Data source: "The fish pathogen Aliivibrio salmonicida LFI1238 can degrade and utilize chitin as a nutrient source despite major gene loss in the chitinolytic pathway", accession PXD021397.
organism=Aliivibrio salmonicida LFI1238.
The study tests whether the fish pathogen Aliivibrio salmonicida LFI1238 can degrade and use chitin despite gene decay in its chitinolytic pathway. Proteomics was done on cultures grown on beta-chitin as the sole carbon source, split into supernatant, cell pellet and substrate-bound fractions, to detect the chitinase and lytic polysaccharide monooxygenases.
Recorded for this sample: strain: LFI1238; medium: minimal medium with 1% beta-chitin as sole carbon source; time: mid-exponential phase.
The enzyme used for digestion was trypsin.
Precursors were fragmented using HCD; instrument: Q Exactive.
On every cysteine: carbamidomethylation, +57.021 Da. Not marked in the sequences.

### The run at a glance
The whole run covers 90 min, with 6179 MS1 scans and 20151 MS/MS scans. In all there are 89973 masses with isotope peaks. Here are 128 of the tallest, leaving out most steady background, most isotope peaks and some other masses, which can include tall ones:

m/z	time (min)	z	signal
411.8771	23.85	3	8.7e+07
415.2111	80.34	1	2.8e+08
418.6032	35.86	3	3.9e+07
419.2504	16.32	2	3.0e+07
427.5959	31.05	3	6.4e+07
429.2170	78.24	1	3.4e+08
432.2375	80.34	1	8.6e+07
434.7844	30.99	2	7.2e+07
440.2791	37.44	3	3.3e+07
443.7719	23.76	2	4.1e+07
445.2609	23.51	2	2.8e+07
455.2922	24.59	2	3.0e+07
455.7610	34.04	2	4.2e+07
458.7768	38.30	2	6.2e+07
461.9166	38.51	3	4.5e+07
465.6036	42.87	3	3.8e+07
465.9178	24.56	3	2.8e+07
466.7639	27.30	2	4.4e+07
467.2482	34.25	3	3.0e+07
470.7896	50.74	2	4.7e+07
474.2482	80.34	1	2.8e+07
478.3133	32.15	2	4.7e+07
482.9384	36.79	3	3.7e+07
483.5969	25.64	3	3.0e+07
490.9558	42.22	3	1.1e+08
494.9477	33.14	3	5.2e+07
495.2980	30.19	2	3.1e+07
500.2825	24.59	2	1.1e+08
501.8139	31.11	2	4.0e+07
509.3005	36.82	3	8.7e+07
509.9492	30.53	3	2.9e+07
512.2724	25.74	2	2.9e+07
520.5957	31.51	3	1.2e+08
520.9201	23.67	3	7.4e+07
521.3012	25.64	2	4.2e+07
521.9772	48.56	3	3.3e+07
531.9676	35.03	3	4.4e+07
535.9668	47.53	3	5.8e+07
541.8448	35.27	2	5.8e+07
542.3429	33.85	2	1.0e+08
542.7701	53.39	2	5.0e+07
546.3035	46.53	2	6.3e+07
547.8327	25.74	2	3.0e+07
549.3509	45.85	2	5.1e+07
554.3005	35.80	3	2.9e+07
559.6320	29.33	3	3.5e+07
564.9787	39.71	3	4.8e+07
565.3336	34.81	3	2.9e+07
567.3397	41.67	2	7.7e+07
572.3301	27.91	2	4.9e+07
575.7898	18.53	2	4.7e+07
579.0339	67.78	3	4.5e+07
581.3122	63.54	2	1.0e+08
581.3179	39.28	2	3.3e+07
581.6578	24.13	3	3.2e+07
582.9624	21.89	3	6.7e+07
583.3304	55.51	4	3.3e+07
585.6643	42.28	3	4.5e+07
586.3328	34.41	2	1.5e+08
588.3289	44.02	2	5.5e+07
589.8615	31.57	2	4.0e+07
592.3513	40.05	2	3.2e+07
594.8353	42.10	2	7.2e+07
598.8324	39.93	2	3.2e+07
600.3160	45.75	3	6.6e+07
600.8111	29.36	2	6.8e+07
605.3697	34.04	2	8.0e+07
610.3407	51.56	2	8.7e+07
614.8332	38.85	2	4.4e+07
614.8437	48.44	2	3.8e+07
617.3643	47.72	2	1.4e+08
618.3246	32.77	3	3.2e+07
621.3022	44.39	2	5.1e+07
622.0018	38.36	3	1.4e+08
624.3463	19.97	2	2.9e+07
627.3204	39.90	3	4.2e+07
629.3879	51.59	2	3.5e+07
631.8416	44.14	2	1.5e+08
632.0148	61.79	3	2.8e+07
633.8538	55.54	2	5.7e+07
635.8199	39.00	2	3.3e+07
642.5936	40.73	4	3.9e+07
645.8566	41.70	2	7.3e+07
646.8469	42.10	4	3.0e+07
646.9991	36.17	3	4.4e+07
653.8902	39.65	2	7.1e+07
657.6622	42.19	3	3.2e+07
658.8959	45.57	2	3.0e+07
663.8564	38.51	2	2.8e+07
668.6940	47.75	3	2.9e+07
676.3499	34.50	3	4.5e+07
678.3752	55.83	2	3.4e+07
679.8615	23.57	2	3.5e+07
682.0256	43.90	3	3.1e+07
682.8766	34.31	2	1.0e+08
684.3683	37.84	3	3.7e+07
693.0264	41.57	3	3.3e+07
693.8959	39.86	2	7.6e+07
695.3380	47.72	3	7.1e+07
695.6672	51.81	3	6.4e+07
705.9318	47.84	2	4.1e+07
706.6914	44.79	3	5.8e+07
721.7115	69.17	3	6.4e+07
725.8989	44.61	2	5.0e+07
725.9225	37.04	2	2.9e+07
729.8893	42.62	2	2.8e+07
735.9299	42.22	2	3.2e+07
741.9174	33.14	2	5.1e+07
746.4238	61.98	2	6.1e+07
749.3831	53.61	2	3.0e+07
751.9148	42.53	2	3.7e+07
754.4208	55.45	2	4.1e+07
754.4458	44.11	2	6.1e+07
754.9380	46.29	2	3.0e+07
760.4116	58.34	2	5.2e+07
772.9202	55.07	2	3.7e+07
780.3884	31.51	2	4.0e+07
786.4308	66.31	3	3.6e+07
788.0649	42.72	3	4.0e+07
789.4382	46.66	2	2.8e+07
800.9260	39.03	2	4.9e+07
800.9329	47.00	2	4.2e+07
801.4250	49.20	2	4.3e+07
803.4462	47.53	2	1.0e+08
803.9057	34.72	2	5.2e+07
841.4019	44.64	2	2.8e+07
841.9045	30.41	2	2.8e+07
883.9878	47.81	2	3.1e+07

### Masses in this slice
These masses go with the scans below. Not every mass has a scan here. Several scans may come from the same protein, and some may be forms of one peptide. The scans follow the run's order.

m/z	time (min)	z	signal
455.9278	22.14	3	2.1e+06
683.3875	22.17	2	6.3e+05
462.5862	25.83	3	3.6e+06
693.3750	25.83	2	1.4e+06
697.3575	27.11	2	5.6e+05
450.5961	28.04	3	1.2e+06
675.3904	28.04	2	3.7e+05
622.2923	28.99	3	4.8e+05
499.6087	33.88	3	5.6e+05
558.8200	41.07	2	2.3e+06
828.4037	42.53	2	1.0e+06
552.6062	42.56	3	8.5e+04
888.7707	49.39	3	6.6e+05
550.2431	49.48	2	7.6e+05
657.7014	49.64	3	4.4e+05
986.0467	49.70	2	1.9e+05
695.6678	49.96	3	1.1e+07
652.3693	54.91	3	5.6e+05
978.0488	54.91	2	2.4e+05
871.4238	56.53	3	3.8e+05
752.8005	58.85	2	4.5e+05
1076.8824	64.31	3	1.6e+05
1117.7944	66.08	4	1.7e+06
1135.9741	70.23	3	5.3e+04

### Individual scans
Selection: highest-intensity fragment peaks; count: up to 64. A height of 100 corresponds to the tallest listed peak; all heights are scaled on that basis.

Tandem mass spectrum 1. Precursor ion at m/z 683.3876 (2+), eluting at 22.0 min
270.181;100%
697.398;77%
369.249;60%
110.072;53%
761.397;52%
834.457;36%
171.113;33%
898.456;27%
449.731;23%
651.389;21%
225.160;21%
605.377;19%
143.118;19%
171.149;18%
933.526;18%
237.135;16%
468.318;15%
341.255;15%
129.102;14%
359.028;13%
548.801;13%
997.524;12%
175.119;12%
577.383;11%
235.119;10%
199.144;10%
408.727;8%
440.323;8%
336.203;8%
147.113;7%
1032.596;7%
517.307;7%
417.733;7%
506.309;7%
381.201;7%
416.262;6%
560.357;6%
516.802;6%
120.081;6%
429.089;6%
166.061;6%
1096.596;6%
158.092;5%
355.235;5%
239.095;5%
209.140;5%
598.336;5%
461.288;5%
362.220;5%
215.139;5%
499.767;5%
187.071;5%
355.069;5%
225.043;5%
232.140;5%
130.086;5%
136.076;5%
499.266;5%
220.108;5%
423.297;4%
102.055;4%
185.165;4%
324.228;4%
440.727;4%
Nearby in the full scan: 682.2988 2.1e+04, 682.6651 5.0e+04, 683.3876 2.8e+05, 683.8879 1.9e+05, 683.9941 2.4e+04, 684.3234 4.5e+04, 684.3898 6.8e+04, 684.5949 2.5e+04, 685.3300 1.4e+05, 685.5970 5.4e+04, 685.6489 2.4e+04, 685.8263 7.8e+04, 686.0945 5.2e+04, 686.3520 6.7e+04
Ion assignments: 270.181 is b3, 697.398 is y7-CH4SO, 369.249 is b4, 110.072 is Imm-H, 761.397 is y7, 834.457 is y8-CH4SO, 171.113 is b2, 898.456 is y8, 449.731 is y8²⁺, 651.389 is p-CH4SO²⁺, 605.377 is b6, 143.118 is a2, 171.149 is internal-VV-CO, 933.526 is y9-CH4SO, 237.135 is internal-VH, 468.318 is b5, 341.255 is a4, 548.801 is y10²⁺, 997.524 is y9, 175.119 is y1, 577.383 is a6, 235.119 is internal-HP, 199.144 is internal-VV, 440.323 is a5, 336.203 is internal-VVH, 1032.596 is y10-CH4SO, 517.307 is y5, 417.733 is y8-CH4SO²⁺, 381.201 is y7²⁺, 416.262 is y4, 516.802 is y10-CH4SO²⁺, 1096.596 is y10, 158.092 is y1-NH3, 209.140 is internal-VH-CO, 598.336 is y11²⁺, 499.767 is y9²⁺ M+1, 232.140 is y2, 499.266 is y9²⁺, 440.727 is y8-H2O²⁺
Plausible peptides:
#1 GLVVVHPM(+15.99)TALGR - confident, 99%

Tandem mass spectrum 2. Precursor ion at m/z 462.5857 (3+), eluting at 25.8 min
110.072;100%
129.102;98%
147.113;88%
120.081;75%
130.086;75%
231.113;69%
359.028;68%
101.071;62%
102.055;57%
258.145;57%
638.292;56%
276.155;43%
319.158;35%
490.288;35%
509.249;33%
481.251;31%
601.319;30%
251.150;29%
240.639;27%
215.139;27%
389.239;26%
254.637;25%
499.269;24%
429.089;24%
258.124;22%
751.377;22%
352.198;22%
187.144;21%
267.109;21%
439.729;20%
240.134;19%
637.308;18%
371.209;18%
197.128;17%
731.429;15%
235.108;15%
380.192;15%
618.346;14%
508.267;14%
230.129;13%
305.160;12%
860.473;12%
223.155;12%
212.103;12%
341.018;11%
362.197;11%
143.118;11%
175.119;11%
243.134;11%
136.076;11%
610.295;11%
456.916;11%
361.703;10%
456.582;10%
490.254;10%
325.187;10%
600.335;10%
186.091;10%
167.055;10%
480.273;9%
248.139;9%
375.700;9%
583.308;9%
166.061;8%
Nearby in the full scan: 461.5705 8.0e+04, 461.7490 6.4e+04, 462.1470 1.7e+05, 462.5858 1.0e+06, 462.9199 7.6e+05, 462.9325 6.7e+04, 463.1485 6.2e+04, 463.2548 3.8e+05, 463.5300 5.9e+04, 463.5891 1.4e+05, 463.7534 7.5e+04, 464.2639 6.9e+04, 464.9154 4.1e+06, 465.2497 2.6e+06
Ion assignments: 110.072 is Imm-H, 129.102 is y1-H2O, 147.113 is y1, 120.081 is Imm-F, 130.086 is y1-NH3, 101.071 is a1, 102.055 is Imm-E, 258.145 is y2-H2O, 638.292 is b5-NH3, 276.155 is y2, 319.158 is b5-H2O²⁺, 490.288 is y4, 509.249 is b4-NH3, 601.319 is y5-NH3, 251.150 is internal-LH, 215.139 is internal-TL, 389.239 is y3, 254.637 is b4-H2O²⁺, 499.269 is y8²⁺, 258.124 is b2-H2O, 751.377 is b6-NH3, 187.144 is internal-TL-CO, 267.109 is internal-HE, 439.729 is b7-H2O²⁺, 637.308 is b5-H2O, 371.209 is b3-H2O, 197.128 is internal-TL-H2O, 731.429 is y6, 380.192 is internal-LHE, 618.346 is y5, 508.267 is b4-H2O, 860.473 is y7, 223.155 is internal-LH-CO, 243.134 is internal-EI, 456.916 is p-H2O³⁺ M+1, 456.582 is p-H2O³⁺, 490.254 is b8-H2O²⁺, 600.335 is y5-H2O, 248.139 is a2, 375.700 is b6-H2O²⁺
Plausible peptides:
#1 QFLHEIQTLEK - confident, 99%

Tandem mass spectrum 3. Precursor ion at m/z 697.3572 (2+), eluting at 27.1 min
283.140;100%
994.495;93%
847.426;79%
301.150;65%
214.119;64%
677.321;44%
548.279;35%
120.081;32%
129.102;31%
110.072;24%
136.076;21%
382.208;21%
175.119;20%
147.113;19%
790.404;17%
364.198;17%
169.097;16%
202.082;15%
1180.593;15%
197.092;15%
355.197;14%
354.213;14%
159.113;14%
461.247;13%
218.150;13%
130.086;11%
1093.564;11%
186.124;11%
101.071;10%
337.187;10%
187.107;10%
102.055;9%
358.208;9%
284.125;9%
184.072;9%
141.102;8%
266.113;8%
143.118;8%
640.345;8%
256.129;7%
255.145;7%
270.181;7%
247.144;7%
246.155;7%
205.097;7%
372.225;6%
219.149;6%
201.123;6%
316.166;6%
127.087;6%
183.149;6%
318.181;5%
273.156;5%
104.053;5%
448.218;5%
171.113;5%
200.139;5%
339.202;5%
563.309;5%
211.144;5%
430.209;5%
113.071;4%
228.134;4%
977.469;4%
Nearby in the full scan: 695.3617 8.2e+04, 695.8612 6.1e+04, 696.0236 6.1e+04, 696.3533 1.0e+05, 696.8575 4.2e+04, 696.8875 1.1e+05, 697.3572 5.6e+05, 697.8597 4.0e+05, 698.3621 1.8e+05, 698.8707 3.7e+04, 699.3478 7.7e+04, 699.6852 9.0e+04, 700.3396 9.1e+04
Ion assignments: 283.140 is b3-H2O, 994.495 is y9, 847.426 is y8, 301.150 is b3, 214.119 is b2, 677.321 is y6, 548.279 is y5, 120.081 is Imm-F, 382.208 is b4-H2O, 175.119 is y1, 790.404 is y7, 169.097 is internal-SV-H2O, 202.082 is internal-NS, 1180.593 is y11, 197.092 is b2-NH3, 159.113 is internal-SV-CO, 461.247 is y4, 1093.564 is y10, 186.124 is a2, 101.071 is Imm-Q, 187.107 is internal-SV, 102.055 is Imm-E, 284.125 is b3-NH3, 184.072 is internal-NS-H2O, 143.118 is internal-GL-CO, 247.144 is internal-VF, 246.155 is y2, 205.097 is internal-FG, 219.149 is internal-VF-CO, 318.181 is internal-FGL, 273.156 is a3, 448.218 is internal-NSVF, 171.113 is internal-GL, 977.469 is y9-NH3
Plausible peptides:
#1 VNSVFGLESSQAR - confident, 99%

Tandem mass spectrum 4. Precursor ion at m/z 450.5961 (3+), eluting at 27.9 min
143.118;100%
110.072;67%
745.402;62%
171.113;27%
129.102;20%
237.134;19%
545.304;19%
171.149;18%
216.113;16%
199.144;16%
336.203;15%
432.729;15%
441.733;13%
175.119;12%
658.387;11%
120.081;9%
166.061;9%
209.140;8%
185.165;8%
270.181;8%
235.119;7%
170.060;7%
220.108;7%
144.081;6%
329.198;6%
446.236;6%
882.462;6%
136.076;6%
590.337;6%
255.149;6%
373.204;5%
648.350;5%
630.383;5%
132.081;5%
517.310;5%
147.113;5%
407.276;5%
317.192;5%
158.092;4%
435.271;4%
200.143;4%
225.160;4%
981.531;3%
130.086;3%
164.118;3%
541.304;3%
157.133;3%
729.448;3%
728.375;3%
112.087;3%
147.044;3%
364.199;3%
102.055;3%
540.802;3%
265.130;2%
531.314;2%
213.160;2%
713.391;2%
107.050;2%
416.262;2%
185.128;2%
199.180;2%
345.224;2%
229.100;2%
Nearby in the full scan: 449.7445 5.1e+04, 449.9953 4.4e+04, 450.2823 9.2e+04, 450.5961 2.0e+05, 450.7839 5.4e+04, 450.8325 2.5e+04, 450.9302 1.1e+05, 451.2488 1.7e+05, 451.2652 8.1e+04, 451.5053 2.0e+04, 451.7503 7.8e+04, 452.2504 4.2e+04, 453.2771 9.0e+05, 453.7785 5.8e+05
Relative to scan 1, the neutral mass is about 15.99 Da lighter. Recurring here: scan 1's b2, b3, y1, y4 and y5. Shifted by that mass, divided by the ion's charge: scan 1's y7 to 745.402, y7²⁺ to 373.204, y8 to 882.462, y8²⁺ to 441.733, y9 to 981.531.
Ion assignments: 143.118 is a2, 110.072 is Imm-H, 745.402 is y7, 171.113 is b2, 237.134 is internal-VH, 171.149 is internal-VV-CO, 199.144 is internal-VV, 336.203 is internal-VVH, 432.729 is y8-H2O²⁺, 441.733 is y8²⁺, 175.119 is y1, 209.140 is internal-VH-CO, 185.165 is internal-LV-CO, 270.181 is b3, 235.119 is internal-HP, 882.462 is y8, 590.337 is y11²⁺, 373.204 is y7²⁺, 648.350 is y6, 517.310 is y5, 158.092 is y1-NH3, 435.271 is internal-VVVH, 981.531 is y9, 541.304 is y10²⁺ M+1, 157.133 is internal-AL-CO, 728.375 is y7-NH3, 112.087 is Imm-R-NH3, 364.199 is y7-H2O²⁺, 540.802 is y10²⁺, 213.160 is internal-LV, 416.262 is y4, 185.128 is internal-AL, 345.224 is y3, 229.100 is internal-PM
Plausible peptides:
#1 GLVVVHPMTALGR - confident, 99%

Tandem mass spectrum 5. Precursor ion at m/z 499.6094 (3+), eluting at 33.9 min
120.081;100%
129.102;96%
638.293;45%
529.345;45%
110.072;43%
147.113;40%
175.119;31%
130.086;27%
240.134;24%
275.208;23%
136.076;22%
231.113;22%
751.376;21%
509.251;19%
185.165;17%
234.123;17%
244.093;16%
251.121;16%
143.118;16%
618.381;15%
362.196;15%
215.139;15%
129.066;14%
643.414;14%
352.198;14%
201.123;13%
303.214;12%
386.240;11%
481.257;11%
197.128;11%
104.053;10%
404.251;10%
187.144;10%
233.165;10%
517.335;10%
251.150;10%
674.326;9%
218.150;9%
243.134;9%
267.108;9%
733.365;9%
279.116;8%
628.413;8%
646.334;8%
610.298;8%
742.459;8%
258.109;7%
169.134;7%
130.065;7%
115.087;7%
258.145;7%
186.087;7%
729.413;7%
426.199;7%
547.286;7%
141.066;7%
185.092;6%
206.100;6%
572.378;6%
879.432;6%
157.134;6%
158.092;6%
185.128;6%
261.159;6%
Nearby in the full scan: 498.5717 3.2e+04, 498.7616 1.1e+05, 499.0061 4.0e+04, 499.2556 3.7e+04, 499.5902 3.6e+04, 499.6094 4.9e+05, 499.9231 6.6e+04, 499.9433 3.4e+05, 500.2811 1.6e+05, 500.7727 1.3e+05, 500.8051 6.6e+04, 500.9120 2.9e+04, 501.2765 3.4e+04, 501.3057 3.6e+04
Ion assignments: 120.081 is Imm-F, 129.102 is y1-H2O, 638.293 is b5, 110.072 is Imm-H, 147.113 is y1, 130.086 is y1-NH3, 275.208 is y2, 231.113 is a2, 751.376 is b6, 509.251 is b4, 618.381 is y5, 386.240 is y3-H2O, 481.257 is a4, 404.251 is y3, 517.335 is y4, 733.365 is b6-H2O, 610.298 is a5, 729.413 is y6-NH3, 547.286 is b9²⁺, 879.432 is b7
Plausible peptides:
#1 (-17.03)-QFLHEIQTLEKK - confident, 99%

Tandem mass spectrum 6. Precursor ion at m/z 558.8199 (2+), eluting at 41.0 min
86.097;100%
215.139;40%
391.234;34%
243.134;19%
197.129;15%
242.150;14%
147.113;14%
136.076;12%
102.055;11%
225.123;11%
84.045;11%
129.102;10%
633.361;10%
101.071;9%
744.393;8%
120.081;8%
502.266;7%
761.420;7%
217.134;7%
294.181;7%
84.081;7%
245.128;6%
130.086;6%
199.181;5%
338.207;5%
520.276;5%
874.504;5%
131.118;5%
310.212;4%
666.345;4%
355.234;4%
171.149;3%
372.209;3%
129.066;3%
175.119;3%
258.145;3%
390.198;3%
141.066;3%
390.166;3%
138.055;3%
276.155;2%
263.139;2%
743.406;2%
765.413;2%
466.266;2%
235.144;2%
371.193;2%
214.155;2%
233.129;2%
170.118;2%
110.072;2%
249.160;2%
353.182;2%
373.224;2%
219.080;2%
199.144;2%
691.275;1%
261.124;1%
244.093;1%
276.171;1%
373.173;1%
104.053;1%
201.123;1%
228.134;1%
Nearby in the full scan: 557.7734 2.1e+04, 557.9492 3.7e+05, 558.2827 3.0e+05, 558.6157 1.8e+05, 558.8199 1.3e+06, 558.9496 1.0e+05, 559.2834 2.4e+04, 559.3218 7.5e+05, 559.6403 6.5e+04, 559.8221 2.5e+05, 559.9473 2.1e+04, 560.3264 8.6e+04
Ion assignments: 86.097 is Imm-L/I, 215.139 is a2, 391.234 is y3, 243.134 is b2, 242.150 is internal-IQ, 147.113 is y1, 102.055 is a1, 225.123 is b2-H2O, 84.045 is Imm-E-H2O, 129.102 is y1-H2O, 633.361 is y5, 101.071 is Imm-Q, 744.393 is y6-NH3, 120.081 is Imm-F, 502.266 is y4-H2O, 761.420 is y6, 217.134 is internal-PF-CO, 294.181 is y2, 84.081 is Imm-K-NH3, 245.128 is internal-PF, 130.086 is y1-NH3, 338.207 is b3-H2O, 520.276 is y4, 874.504 is y7, 355.234 is internal-LIQ, 372.209 is y6-H2O²⁺, 743.406 is y6-H2O, 466.266 is b4-H2O, 371.193 is internal-QLE, 214.155 is internal-IQ-CO, 353.182 is internal-QLE-H2O, 373.224 is y3-H2O, 276.171 is y2-H2O
Plausible peptides:
#1 ELIQLEPFK - confident, 99%

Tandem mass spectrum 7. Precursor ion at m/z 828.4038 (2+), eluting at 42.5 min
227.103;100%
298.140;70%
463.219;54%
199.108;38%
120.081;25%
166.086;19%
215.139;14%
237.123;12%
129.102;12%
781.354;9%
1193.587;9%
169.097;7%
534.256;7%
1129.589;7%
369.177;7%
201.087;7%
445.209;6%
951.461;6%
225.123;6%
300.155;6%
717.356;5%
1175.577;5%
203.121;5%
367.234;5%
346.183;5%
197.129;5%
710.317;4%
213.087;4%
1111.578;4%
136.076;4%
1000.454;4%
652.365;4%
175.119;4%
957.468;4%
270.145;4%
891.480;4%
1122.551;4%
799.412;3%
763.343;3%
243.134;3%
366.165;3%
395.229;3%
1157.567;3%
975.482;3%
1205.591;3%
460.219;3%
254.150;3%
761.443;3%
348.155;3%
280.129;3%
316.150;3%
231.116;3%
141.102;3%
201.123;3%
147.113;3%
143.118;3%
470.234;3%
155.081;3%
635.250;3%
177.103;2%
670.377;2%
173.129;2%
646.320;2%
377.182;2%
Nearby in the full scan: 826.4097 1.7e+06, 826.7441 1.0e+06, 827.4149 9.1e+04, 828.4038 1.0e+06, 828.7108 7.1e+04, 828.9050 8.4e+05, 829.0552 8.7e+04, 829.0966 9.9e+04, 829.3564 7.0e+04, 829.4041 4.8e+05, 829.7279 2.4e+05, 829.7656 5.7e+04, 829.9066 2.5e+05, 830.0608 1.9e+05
Ion assignments: 298.140 is internal-APE, 463.219 is y4, 120.081 is Imm-F, 166.086 is y1, 215.139 is a2, 237.123 is y2, 1193.587 is b11, 534.256 is y5, 1129.589 is b11-CH4SO, 369.177 is internal-APEA, 445.209 is y4-H2O, 225.123 is b2-H2O, 300.155 is b3, 1175.577 is b11-H2O, 652.365 is b6-H2O, 957.468 is b9-H2O, 1122.551 is b10, 243.134 is b2, 366.165 is y3, 395.229 is b4-H2O, 975.482 is b9, 348.155 is y3-H2O, 280.129 is internal-APE-H2O, 670.377 is b6, 377.182 is internal-TGFA
Plausible peptides:
#1 ELGLKEM(+15.99)TGFAPEAF - confident, 99%

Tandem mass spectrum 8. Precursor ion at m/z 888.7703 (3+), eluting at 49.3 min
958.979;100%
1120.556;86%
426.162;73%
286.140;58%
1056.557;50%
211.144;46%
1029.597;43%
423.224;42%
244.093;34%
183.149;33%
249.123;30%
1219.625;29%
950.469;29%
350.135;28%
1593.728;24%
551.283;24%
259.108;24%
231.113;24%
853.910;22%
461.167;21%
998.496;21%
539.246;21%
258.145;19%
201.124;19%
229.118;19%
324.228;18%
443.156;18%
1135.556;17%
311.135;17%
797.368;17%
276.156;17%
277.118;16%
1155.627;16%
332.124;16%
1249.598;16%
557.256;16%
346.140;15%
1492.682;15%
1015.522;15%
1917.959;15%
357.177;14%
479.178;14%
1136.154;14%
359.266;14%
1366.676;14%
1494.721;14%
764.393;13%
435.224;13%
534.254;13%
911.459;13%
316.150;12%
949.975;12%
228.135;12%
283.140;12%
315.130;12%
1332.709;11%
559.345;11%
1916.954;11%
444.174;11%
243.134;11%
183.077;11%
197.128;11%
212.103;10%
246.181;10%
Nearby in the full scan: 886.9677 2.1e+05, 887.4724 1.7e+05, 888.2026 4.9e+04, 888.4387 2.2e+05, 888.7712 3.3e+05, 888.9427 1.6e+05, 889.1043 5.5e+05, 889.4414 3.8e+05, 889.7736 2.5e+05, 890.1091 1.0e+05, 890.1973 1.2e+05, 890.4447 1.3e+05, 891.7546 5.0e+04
Ion assignments: 958.979 is y16²⁺, 286.140 is b3, 423.224 is y3, 950.469 is y16-NH3²⁺, 350.135 is internal-FSD, 1593.728 is y13, 551.283 is y4, 853.910 is y14²⁺, 998.496 is y8, 258.145 is a3, 324.228 is internal-IPL, 1135.556 is y9, 797.368 is y13²⁺, 276.156 is y2, 332.124 is internal-FSD-H2O, 1249.598 is y10, 1492.682 is y12, 1015.522 is y17²⁺, 1917.959 is y16 M+1, 479.178 is internal-EFSD, 764.393 is y6, 534.254 is y4-NH3, 911.459 is y7, 316.150 is internal-SDI, 949.975 is y16-H2O²⁺, 1916.954 is y16
Plausible peptides:
#1 GVEFSDIPLLTNENHSFNVQFEK - confident, 99%
Looks chimeric with: EAGADLVGM(+15.99)EDLAELVK/2 at m/z 888.44, with 246.181 is y2, 359.266 is y3, 444.174 is b5, 557.256 is b6, 559.345 is y5, 1120.556 is y10, 1219.625 is y11, 1332.709 is y12

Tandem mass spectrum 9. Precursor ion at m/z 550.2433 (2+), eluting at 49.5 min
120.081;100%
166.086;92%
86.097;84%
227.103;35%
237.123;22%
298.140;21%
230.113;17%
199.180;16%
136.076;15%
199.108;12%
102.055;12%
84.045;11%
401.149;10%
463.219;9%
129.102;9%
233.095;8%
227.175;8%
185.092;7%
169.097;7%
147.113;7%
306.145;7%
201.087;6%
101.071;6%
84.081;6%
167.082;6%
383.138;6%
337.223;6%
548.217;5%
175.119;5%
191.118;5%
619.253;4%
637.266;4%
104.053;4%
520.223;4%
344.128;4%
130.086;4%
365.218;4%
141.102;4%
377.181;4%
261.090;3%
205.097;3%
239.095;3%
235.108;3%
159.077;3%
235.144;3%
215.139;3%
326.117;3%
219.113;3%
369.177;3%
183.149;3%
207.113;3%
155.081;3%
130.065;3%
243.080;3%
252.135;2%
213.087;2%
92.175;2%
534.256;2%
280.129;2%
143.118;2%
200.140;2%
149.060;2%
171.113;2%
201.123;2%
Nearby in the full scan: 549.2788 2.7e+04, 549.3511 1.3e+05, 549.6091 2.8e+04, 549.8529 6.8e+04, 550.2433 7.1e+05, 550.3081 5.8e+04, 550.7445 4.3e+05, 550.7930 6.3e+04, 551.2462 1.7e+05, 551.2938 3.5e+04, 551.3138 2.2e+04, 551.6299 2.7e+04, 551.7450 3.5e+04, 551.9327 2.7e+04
Relative to scan 7, the neutral mass is about 556.32 Da lighter. Shared peaks include that scan's y1, y2, y4 and y5. Shifted by that mass: that scan's b11 to 637.266 (b6 here).
Ion assignments: 120.081 is Imm-F, 166.086 is y1, 227.103 is internal-PE, 237.123 is y2, 298.140 is internal-APE, 199.108 is internal-PE-CO, 102.055 is a1, 84.045 is Imm-E-H2O, 401.149 is b4-H2O, 463.219 is y4, 233.095 is a2, 169.097 is internal-AP, 306.145 is internal-TGF, 201.087 is internal-EA, 548.217 is b5-H2O, 619.253 is b6-H2O, 637.266 is b6, 104.053 is Imm-M, 344.128 is b3-H2O, 141.102 is internal-AP-CO, 377.181 is internal-TGFA, 261.090 is b2, 205.097 is internal-GF, 159.077 is internal-TG, 219.113 is y2-H2O, 369.177 is internal-APEA, 243.080 is b2-H2O, 534.256 is y5, 280.129 is internal-APE-H2O
Plausible peptides:
#1 EMTGFAPEAF - confident, 99%

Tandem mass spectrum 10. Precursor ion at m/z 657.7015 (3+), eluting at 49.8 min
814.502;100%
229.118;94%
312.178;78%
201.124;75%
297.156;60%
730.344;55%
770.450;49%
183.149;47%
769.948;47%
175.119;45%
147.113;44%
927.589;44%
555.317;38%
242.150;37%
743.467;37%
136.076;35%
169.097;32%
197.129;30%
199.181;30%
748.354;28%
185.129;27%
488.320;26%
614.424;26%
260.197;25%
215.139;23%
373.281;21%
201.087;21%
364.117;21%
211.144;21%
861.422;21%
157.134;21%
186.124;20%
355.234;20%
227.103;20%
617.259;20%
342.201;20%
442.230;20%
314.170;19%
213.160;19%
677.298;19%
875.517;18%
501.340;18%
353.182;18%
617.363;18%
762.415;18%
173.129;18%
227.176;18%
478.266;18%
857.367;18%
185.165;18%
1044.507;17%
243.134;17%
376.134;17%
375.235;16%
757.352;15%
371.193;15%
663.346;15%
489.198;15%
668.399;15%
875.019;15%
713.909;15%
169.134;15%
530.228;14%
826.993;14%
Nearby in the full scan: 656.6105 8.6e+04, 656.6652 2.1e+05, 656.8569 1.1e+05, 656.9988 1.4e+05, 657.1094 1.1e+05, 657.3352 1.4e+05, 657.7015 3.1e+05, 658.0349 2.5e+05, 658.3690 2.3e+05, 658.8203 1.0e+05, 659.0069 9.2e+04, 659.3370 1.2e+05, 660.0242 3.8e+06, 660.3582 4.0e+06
Ion assignments: 814.502 is y7, 297.156 is internal-PAQ, 730.344 is b7-H2O, 770.450 is y14²⁺ M+1, 769.948 is y14²⁺, 147.113 is y1, 927.589 is y8, 743.467 is y6, 748.354 is b7, 185.129 is b2, 614.424 is y5, 260.197 is y2, 373.281 is y3, 364.117 is internal-TM(+15.99)D, 157.134 is a2, 355.234 is internal-IQL, 442.230 is internal-QIAE, 314.170 is internal-IAE, 501.340 is y4, 353.182 is internal-EIQ-H2O, 1044.507 is b10, 371.193 is internal-EIQ, 530.228 is b5-H2O
Plausible peptides:
#1 LATM(+15.99)DLSPAQIAEIQLIK - confident, 99%

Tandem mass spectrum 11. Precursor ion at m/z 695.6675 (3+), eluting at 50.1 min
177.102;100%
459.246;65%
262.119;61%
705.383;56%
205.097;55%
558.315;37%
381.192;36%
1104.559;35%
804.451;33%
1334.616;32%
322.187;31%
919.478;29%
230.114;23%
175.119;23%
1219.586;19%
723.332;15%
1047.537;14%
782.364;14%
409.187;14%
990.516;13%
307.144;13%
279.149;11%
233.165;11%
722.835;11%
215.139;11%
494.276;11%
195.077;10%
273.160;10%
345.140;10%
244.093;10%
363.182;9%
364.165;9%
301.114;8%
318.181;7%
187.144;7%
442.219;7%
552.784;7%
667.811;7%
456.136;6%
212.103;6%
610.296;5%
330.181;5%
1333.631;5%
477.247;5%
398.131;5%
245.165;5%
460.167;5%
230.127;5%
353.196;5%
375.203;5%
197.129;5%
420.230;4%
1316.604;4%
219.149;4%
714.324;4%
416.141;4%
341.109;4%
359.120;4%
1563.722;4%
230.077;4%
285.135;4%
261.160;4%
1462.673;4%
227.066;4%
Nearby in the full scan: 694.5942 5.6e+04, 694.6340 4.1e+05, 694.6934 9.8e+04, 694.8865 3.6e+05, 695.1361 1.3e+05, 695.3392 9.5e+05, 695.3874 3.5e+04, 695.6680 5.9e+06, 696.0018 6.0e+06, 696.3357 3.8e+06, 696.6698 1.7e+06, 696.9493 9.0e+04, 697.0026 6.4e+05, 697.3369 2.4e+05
Ion assignments: none
Plausible peptides: unassigned
Several fragments fit a peptide of similar m/z: GFGFITQDNGGADVFVHFR/3 at m/z 695.34, with 175.119 is y1, 205.097 is b2, 262.119 is b3, 322.187 is y2, 409.187 is b4, 459.246 is y3, 558.315 is y4, 705.383 is y5, 804.451 is y6, 919.478 is y7, 990.516 is y8, 1047.537 is y9, 1104.559 is y10, 1333.631 is y12

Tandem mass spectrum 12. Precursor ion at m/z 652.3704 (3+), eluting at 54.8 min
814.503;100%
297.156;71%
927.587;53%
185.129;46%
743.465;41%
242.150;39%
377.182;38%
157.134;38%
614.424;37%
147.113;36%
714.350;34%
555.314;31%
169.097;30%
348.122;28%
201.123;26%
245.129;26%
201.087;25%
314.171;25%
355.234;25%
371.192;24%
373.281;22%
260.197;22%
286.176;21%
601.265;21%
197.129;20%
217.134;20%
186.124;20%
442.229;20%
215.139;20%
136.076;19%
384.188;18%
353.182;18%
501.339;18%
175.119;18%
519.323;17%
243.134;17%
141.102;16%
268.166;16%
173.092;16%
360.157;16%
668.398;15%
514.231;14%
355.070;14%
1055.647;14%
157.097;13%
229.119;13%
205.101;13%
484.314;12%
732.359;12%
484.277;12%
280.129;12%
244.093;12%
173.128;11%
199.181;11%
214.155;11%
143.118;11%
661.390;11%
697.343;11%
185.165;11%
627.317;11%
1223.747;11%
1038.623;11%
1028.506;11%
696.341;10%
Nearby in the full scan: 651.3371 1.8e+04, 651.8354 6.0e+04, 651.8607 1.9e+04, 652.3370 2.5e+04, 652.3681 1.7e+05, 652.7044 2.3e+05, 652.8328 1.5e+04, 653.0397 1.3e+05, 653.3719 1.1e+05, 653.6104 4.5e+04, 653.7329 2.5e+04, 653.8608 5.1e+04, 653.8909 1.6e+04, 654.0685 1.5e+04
Relative to scan 10, this peptide measures about 15.99 Da lighter. Shared peaks include that scan's y1, y2, y3, y4, y5, y6, y7 and y8. Moved by the same mass: scan 10's b7 to 732.359, b10 to 1028.506.
Ion assignments: 814.503 is y7, 297.156 is internal-PAQ, 927.587 is y8, 185.129 is b2, 743.465 is y6, 242.150 is internal-QI, 157.134 is a2, 614.424 is y5, 147.113 is y1, 714.350 is b7-H2O, 169.097 is internal-PA, 348.122 is internal-TMD, 201.123 is internal-LS, 201.087 is internal-AE, 314.171 is internal-IAE, 355.234 is internal-IQL, 371.192 is internal-EIQ, 373.281 is y3, 260.197 is y2, 286.176 is b3, 442.229 is internal-QIAE, 215.139 is internal-EI-CO, 384.188 is internal-SPAQ, 353.182 is internal-EIQ-H2O, 501.339 is y4, 519.323 is y9-H2O²⁺, 243.134 is internal-EI, 141.102 is internal-PA-CO, 268.166 is b3-H2O, 173.092 is internal-AT, 360.157 is internal-MDL, 514.231 is b5-H2O, 1055.647 is y9, 229.119 is internal-DL, 484.314 is y4-NH3, 732.359 is b7, 484.277 is internal-EIQL, 173.128 is internal-LS-CO, 214.155 is internal-QI-CO, 627.317 is b6-H2O, 1223.747 is y11, 1038.623 is y9-NH3, 1028.506 is b10
Plausible peptides:
#1 LATMDLSPAQIAEIQLIK - confident, 99%

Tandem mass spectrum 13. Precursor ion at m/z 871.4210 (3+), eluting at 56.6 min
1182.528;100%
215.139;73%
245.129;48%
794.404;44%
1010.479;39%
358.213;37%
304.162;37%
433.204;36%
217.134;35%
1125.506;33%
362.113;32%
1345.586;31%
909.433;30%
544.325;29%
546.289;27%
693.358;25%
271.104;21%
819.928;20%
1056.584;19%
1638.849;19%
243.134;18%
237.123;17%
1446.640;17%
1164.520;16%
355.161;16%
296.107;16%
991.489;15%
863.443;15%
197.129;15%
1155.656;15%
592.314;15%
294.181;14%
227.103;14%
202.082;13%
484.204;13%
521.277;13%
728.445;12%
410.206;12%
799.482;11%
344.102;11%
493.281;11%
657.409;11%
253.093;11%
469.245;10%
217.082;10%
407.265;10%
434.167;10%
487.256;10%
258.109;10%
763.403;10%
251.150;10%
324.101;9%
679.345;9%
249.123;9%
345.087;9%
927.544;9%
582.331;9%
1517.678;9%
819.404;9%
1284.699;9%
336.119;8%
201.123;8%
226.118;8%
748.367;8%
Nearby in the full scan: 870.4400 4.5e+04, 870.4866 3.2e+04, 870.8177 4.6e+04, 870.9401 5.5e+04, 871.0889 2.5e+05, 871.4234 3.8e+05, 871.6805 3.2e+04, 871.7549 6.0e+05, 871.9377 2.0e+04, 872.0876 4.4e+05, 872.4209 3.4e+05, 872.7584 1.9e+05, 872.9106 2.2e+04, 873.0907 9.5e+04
Ion assignments: 362.113 is b3, 544.325 is y4, 819.928 is y14²⁺, 1056.584 is y9, 1638.849 is y14, 355.161 is internal-PEQ, 863.443 is y15²⁺, 1155.656 is y10, 294.181 is y2, 202.082 is b2, 484.204 is internal-PEQE, 728.445 is y6, 799.482 is y7, 344.102 is b3-H2O, 657.409 is y5, 407.265 is y3, 345.087 is b3-NH3, 927.544 is y8, 1284.699 is y11
Plausible peptides:
#1 NSCYFTLSPEQEVEQAAIHLFK selected as M+1 - confident, 99%

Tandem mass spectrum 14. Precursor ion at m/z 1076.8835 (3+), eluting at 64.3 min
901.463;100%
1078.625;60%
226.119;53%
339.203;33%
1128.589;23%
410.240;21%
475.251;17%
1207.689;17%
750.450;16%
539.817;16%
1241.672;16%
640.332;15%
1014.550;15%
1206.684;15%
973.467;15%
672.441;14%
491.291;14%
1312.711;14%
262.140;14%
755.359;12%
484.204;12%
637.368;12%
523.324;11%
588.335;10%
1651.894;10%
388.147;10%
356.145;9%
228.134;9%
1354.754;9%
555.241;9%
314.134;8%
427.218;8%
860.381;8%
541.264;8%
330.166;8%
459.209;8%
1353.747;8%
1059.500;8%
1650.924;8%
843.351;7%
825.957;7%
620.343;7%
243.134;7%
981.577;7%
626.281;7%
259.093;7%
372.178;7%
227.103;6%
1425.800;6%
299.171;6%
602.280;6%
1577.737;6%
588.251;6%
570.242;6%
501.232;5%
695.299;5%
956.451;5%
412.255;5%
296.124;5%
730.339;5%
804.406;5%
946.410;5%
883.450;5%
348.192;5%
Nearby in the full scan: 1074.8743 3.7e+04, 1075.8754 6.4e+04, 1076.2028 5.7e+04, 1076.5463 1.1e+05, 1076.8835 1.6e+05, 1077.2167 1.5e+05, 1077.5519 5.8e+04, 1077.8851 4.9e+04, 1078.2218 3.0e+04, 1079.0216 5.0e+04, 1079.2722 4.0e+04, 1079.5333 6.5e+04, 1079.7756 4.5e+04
Ion assignments: 901.463 is y8, 339.203 is internal-IPQ, 1128.589 is y10, 410.240 is internal-PQLA, 475.251 is y4, 1241.672 is y11, 640.332 is internal-PSEINV, 1014.550 is y9, 1312.711 is y12, 262.140 is y2, 637.368 is internal-PQLALN, 523.324 is internal-PQLAL, 588.335 is y5, 388.147 is internal-NSAD, 314.134 is internal-PSE, 427.218 is internal-IPSE, 541.264 is internal-PSEIN, 330.166 is b3, 459.209 is b4, 1059.500 is b9-H2O, 825.957 is y15²⁺, 372.178 is internal-EIE, 1425.800 is y13, 299.171 is internal-ALN, 1577.737 is b14, 588.251 is b5, 570.242 is b5-H2O, 412.255 is internal-LALN, 296.124 is internal-PSE-H2O, 804.406 is y7, 946.410 is b8-H2O, 883.450 is y8-H2O
Plausible peptides:
#1 SEIEEFQTLNSADIPQLALNIPSEINVDK selected as M+1 - confident, 98%

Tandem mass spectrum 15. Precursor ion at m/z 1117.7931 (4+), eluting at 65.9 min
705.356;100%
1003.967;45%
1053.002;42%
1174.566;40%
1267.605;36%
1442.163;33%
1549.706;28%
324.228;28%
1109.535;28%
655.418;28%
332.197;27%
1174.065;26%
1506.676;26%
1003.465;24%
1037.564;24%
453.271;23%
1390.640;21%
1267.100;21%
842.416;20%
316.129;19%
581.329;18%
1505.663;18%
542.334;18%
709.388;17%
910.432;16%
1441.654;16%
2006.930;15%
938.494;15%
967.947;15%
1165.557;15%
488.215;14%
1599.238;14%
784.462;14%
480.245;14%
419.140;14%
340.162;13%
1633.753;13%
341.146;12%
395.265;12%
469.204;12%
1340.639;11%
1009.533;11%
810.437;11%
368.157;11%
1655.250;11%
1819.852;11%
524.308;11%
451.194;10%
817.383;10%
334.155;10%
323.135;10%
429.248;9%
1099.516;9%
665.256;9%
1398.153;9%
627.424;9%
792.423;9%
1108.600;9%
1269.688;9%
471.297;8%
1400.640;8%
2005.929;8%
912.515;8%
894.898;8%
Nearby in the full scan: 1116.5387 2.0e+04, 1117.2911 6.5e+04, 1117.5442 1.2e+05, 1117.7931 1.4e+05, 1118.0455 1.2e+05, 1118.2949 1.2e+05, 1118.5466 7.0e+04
Ion assignments: none
Plausible peptides: unassigned
Several fragments fit a peptide of similar m/z: FIAPLLEQQTQVSESDFWEIVADSVKDYQQEHPQFDAK/4 at m/z 1117.29, with 332.197 is b3, 429.248 is b4, 480.245 is y4, 542.334 is b5, 655.418 is b6, 705.356 is y6, 784.462 is b7, 842.416 is y7, 912.515 is b8, 1099.516 is y9, 1269.688 is b11, 1390.640 is y11, 1505.663 is y12, 1633.753 is y13, 1819.852 is y15, 2005.929 is y17

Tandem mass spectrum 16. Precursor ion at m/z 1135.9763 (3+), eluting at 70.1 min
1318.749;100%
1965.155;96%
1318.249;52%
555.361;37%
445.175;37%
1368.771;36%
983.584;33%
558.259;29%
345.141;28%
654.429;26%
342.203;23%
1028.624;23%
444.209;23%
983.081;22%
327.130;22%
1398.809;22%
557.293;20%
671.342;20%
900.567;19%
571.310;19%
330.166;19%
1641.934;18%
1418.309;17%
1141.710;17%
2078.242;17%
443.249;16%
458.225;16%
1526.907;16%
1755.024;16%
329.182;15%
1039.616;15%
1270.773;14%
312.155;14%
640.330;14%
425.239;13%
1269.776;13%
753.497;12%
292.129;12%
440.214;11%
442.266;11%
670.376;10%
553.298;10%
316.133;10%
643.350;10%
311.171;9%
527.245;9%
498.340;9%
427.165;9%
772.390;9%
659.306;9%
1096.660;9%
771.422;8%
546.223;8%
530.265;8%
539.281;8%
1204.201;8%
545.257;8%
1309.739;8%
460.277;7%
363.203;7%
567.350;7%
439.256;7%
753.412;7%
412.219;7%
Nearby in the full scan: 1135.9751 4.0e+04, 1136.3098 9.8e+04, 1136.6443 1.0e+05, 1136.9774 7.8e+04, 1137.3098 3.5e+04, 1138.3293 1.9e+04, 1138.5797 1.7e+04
Ion assignments: 1318.749 is y23²⁺ M+1, 1965.155 is y17, 1318.249 is y23²⁺, 555.361 is y5, 445.175 is internal-PMSE, 1368.771 is y24²⁺, 983.584 is y17²⁺ M+1, 558.259 is internal-PMSEI, 345.141 is internal-DTQ, 654.429 is y6, 342.203 is b3, 1028.624 is y9, 444.209 is internal-DTQV, 983.081 is y17²⁺, 327.130 is internal-DTQ-H2O, 1398.809 is y12, 671.342 is internal-PMSEIL, 900.567 is y8, 571.310 is b5, 330.166 is internal-IDT, 1641.934 is y14, 1418.309 is y25²⁺, 1141.710 is y10, 2078.242 is y18, 443.249 is b4, 458.225 is internal-IDTQ, 1526.907 is y13, 1755.024 is y15, 329.182 is internal-TQV, 1039.616 is y18²⁺, 1270.773 is y11 M+1, 312.155 is internal-IDT-H2O, 425.239 is b4-H2O, 1269.776 is y11, 753.497 is y7, 670.376 is b6, 553.298 is b5-H2O, 316.133 is internal-PMS, 311.171 is internal-TQV-H2O, 498.340 is y4, 771.422 is b7, 1204.201 is y21²⁺, 1309.739 is y23-NH3²⁺, 567.350 is internal-PILDK, 439.256 is internal-PILD, 753.412 is b7-H2O
Plausible peptides:
#1 IIDTQVTPMSEILPILDKEQIQFVVGPLIR - confident, 99%

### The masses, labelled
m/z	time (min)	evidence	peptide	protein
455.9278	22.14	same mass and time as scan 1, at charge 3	GLVVVHPM(+15.99)TALGR	YibL family ribosome-associated protein (B6EQ06)
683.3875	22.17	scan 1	GLVVVHPM(+15.99)TALGR	YibL family ribosome-associated protein (B6EQ06)
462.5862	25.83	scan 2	QFLHEIQTLEK	YibL family ribosome-associated protein (B6EQ06)
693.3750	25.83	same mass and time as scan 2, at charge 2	QFLHEIQTLEK	YibL family ribosome-associated protein (B6EQ06)
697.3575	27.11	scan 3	VNSVFGLESSQAR	lpoA
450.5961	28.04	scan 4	GLVVVHPMTALGR	YibL family ribosome-associated protein (B6EQ06)
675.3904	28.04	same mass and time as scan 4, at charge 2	GLVVVHPMTALGR	YibL family ribosome-associated protein (B6EQ06)
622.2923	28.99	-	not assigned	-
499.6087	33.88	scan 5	(-17.03)-QFLHEIQTLEKK	YibL family ribosome-associated protein (B6EQ06)
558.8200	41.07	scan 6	ELIQLEPFK	lpoA
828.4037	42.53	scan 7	ELGLKEM(+15.99)TGFAPEAF	YibL family ribosome-associated protein (B6EQ06)
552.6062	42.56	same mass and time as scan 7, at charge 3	ELGLKEM(+15.99)TGFAPEAF	YibL family ribosome-associated protein (B6EQ06)
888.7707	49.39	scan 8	GVEFSDIPLLTNENHSFNVQFEK	lpoA
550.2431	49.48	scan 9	EMTGFAPEAF	YibL family ribosome-associated protein (B6EQ06)
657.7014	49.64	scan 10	LATM(+15.99)DLSPAQIAEIQLIK	lpoA
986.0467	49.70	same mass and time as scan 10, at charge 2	LATM(+15.99)DLSPAQIAEIQLIK	lpoA
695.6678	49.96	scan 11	not assigned	-
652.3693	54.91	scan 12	LATMDLSPAQIAEIQLIK	lpoA
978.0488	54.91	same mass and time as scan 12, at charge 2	LATMDLSPAQIAEIQLIK	lpoA
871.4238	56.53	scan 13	NSCYFTLSPEQEVEQAAIHLFK selected as M+1	lpoA
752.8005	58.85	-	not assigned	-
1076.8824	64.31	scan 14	SEIEEFQTLNSADIPQLALNIPSEINVDK selected as M+1	lpoA
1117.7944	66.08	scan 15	not assigned	-
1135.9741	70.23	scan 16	IIDTQVTPMSEILPILDKEQIQFVVGPLIR	lpoA

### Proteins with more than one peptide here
- Scans 1, 2, 4, 5, 7 and 9: 5 peptides of YibL family ribosome-associated protein (VSAL_II0013, B6EQ06). These scans cover residues 35-46 and 91-118 of its 118 residues.
- Scans 3, 6, 8, 10, 12, 13, 14 and 16: 7 peptides of Penicillin-binding protein activator LpoA (lpoA, B6ELI5). These scans cover residues 89-106, 159-167, 300-380, 430-442 and 515-537 of its 603 residues.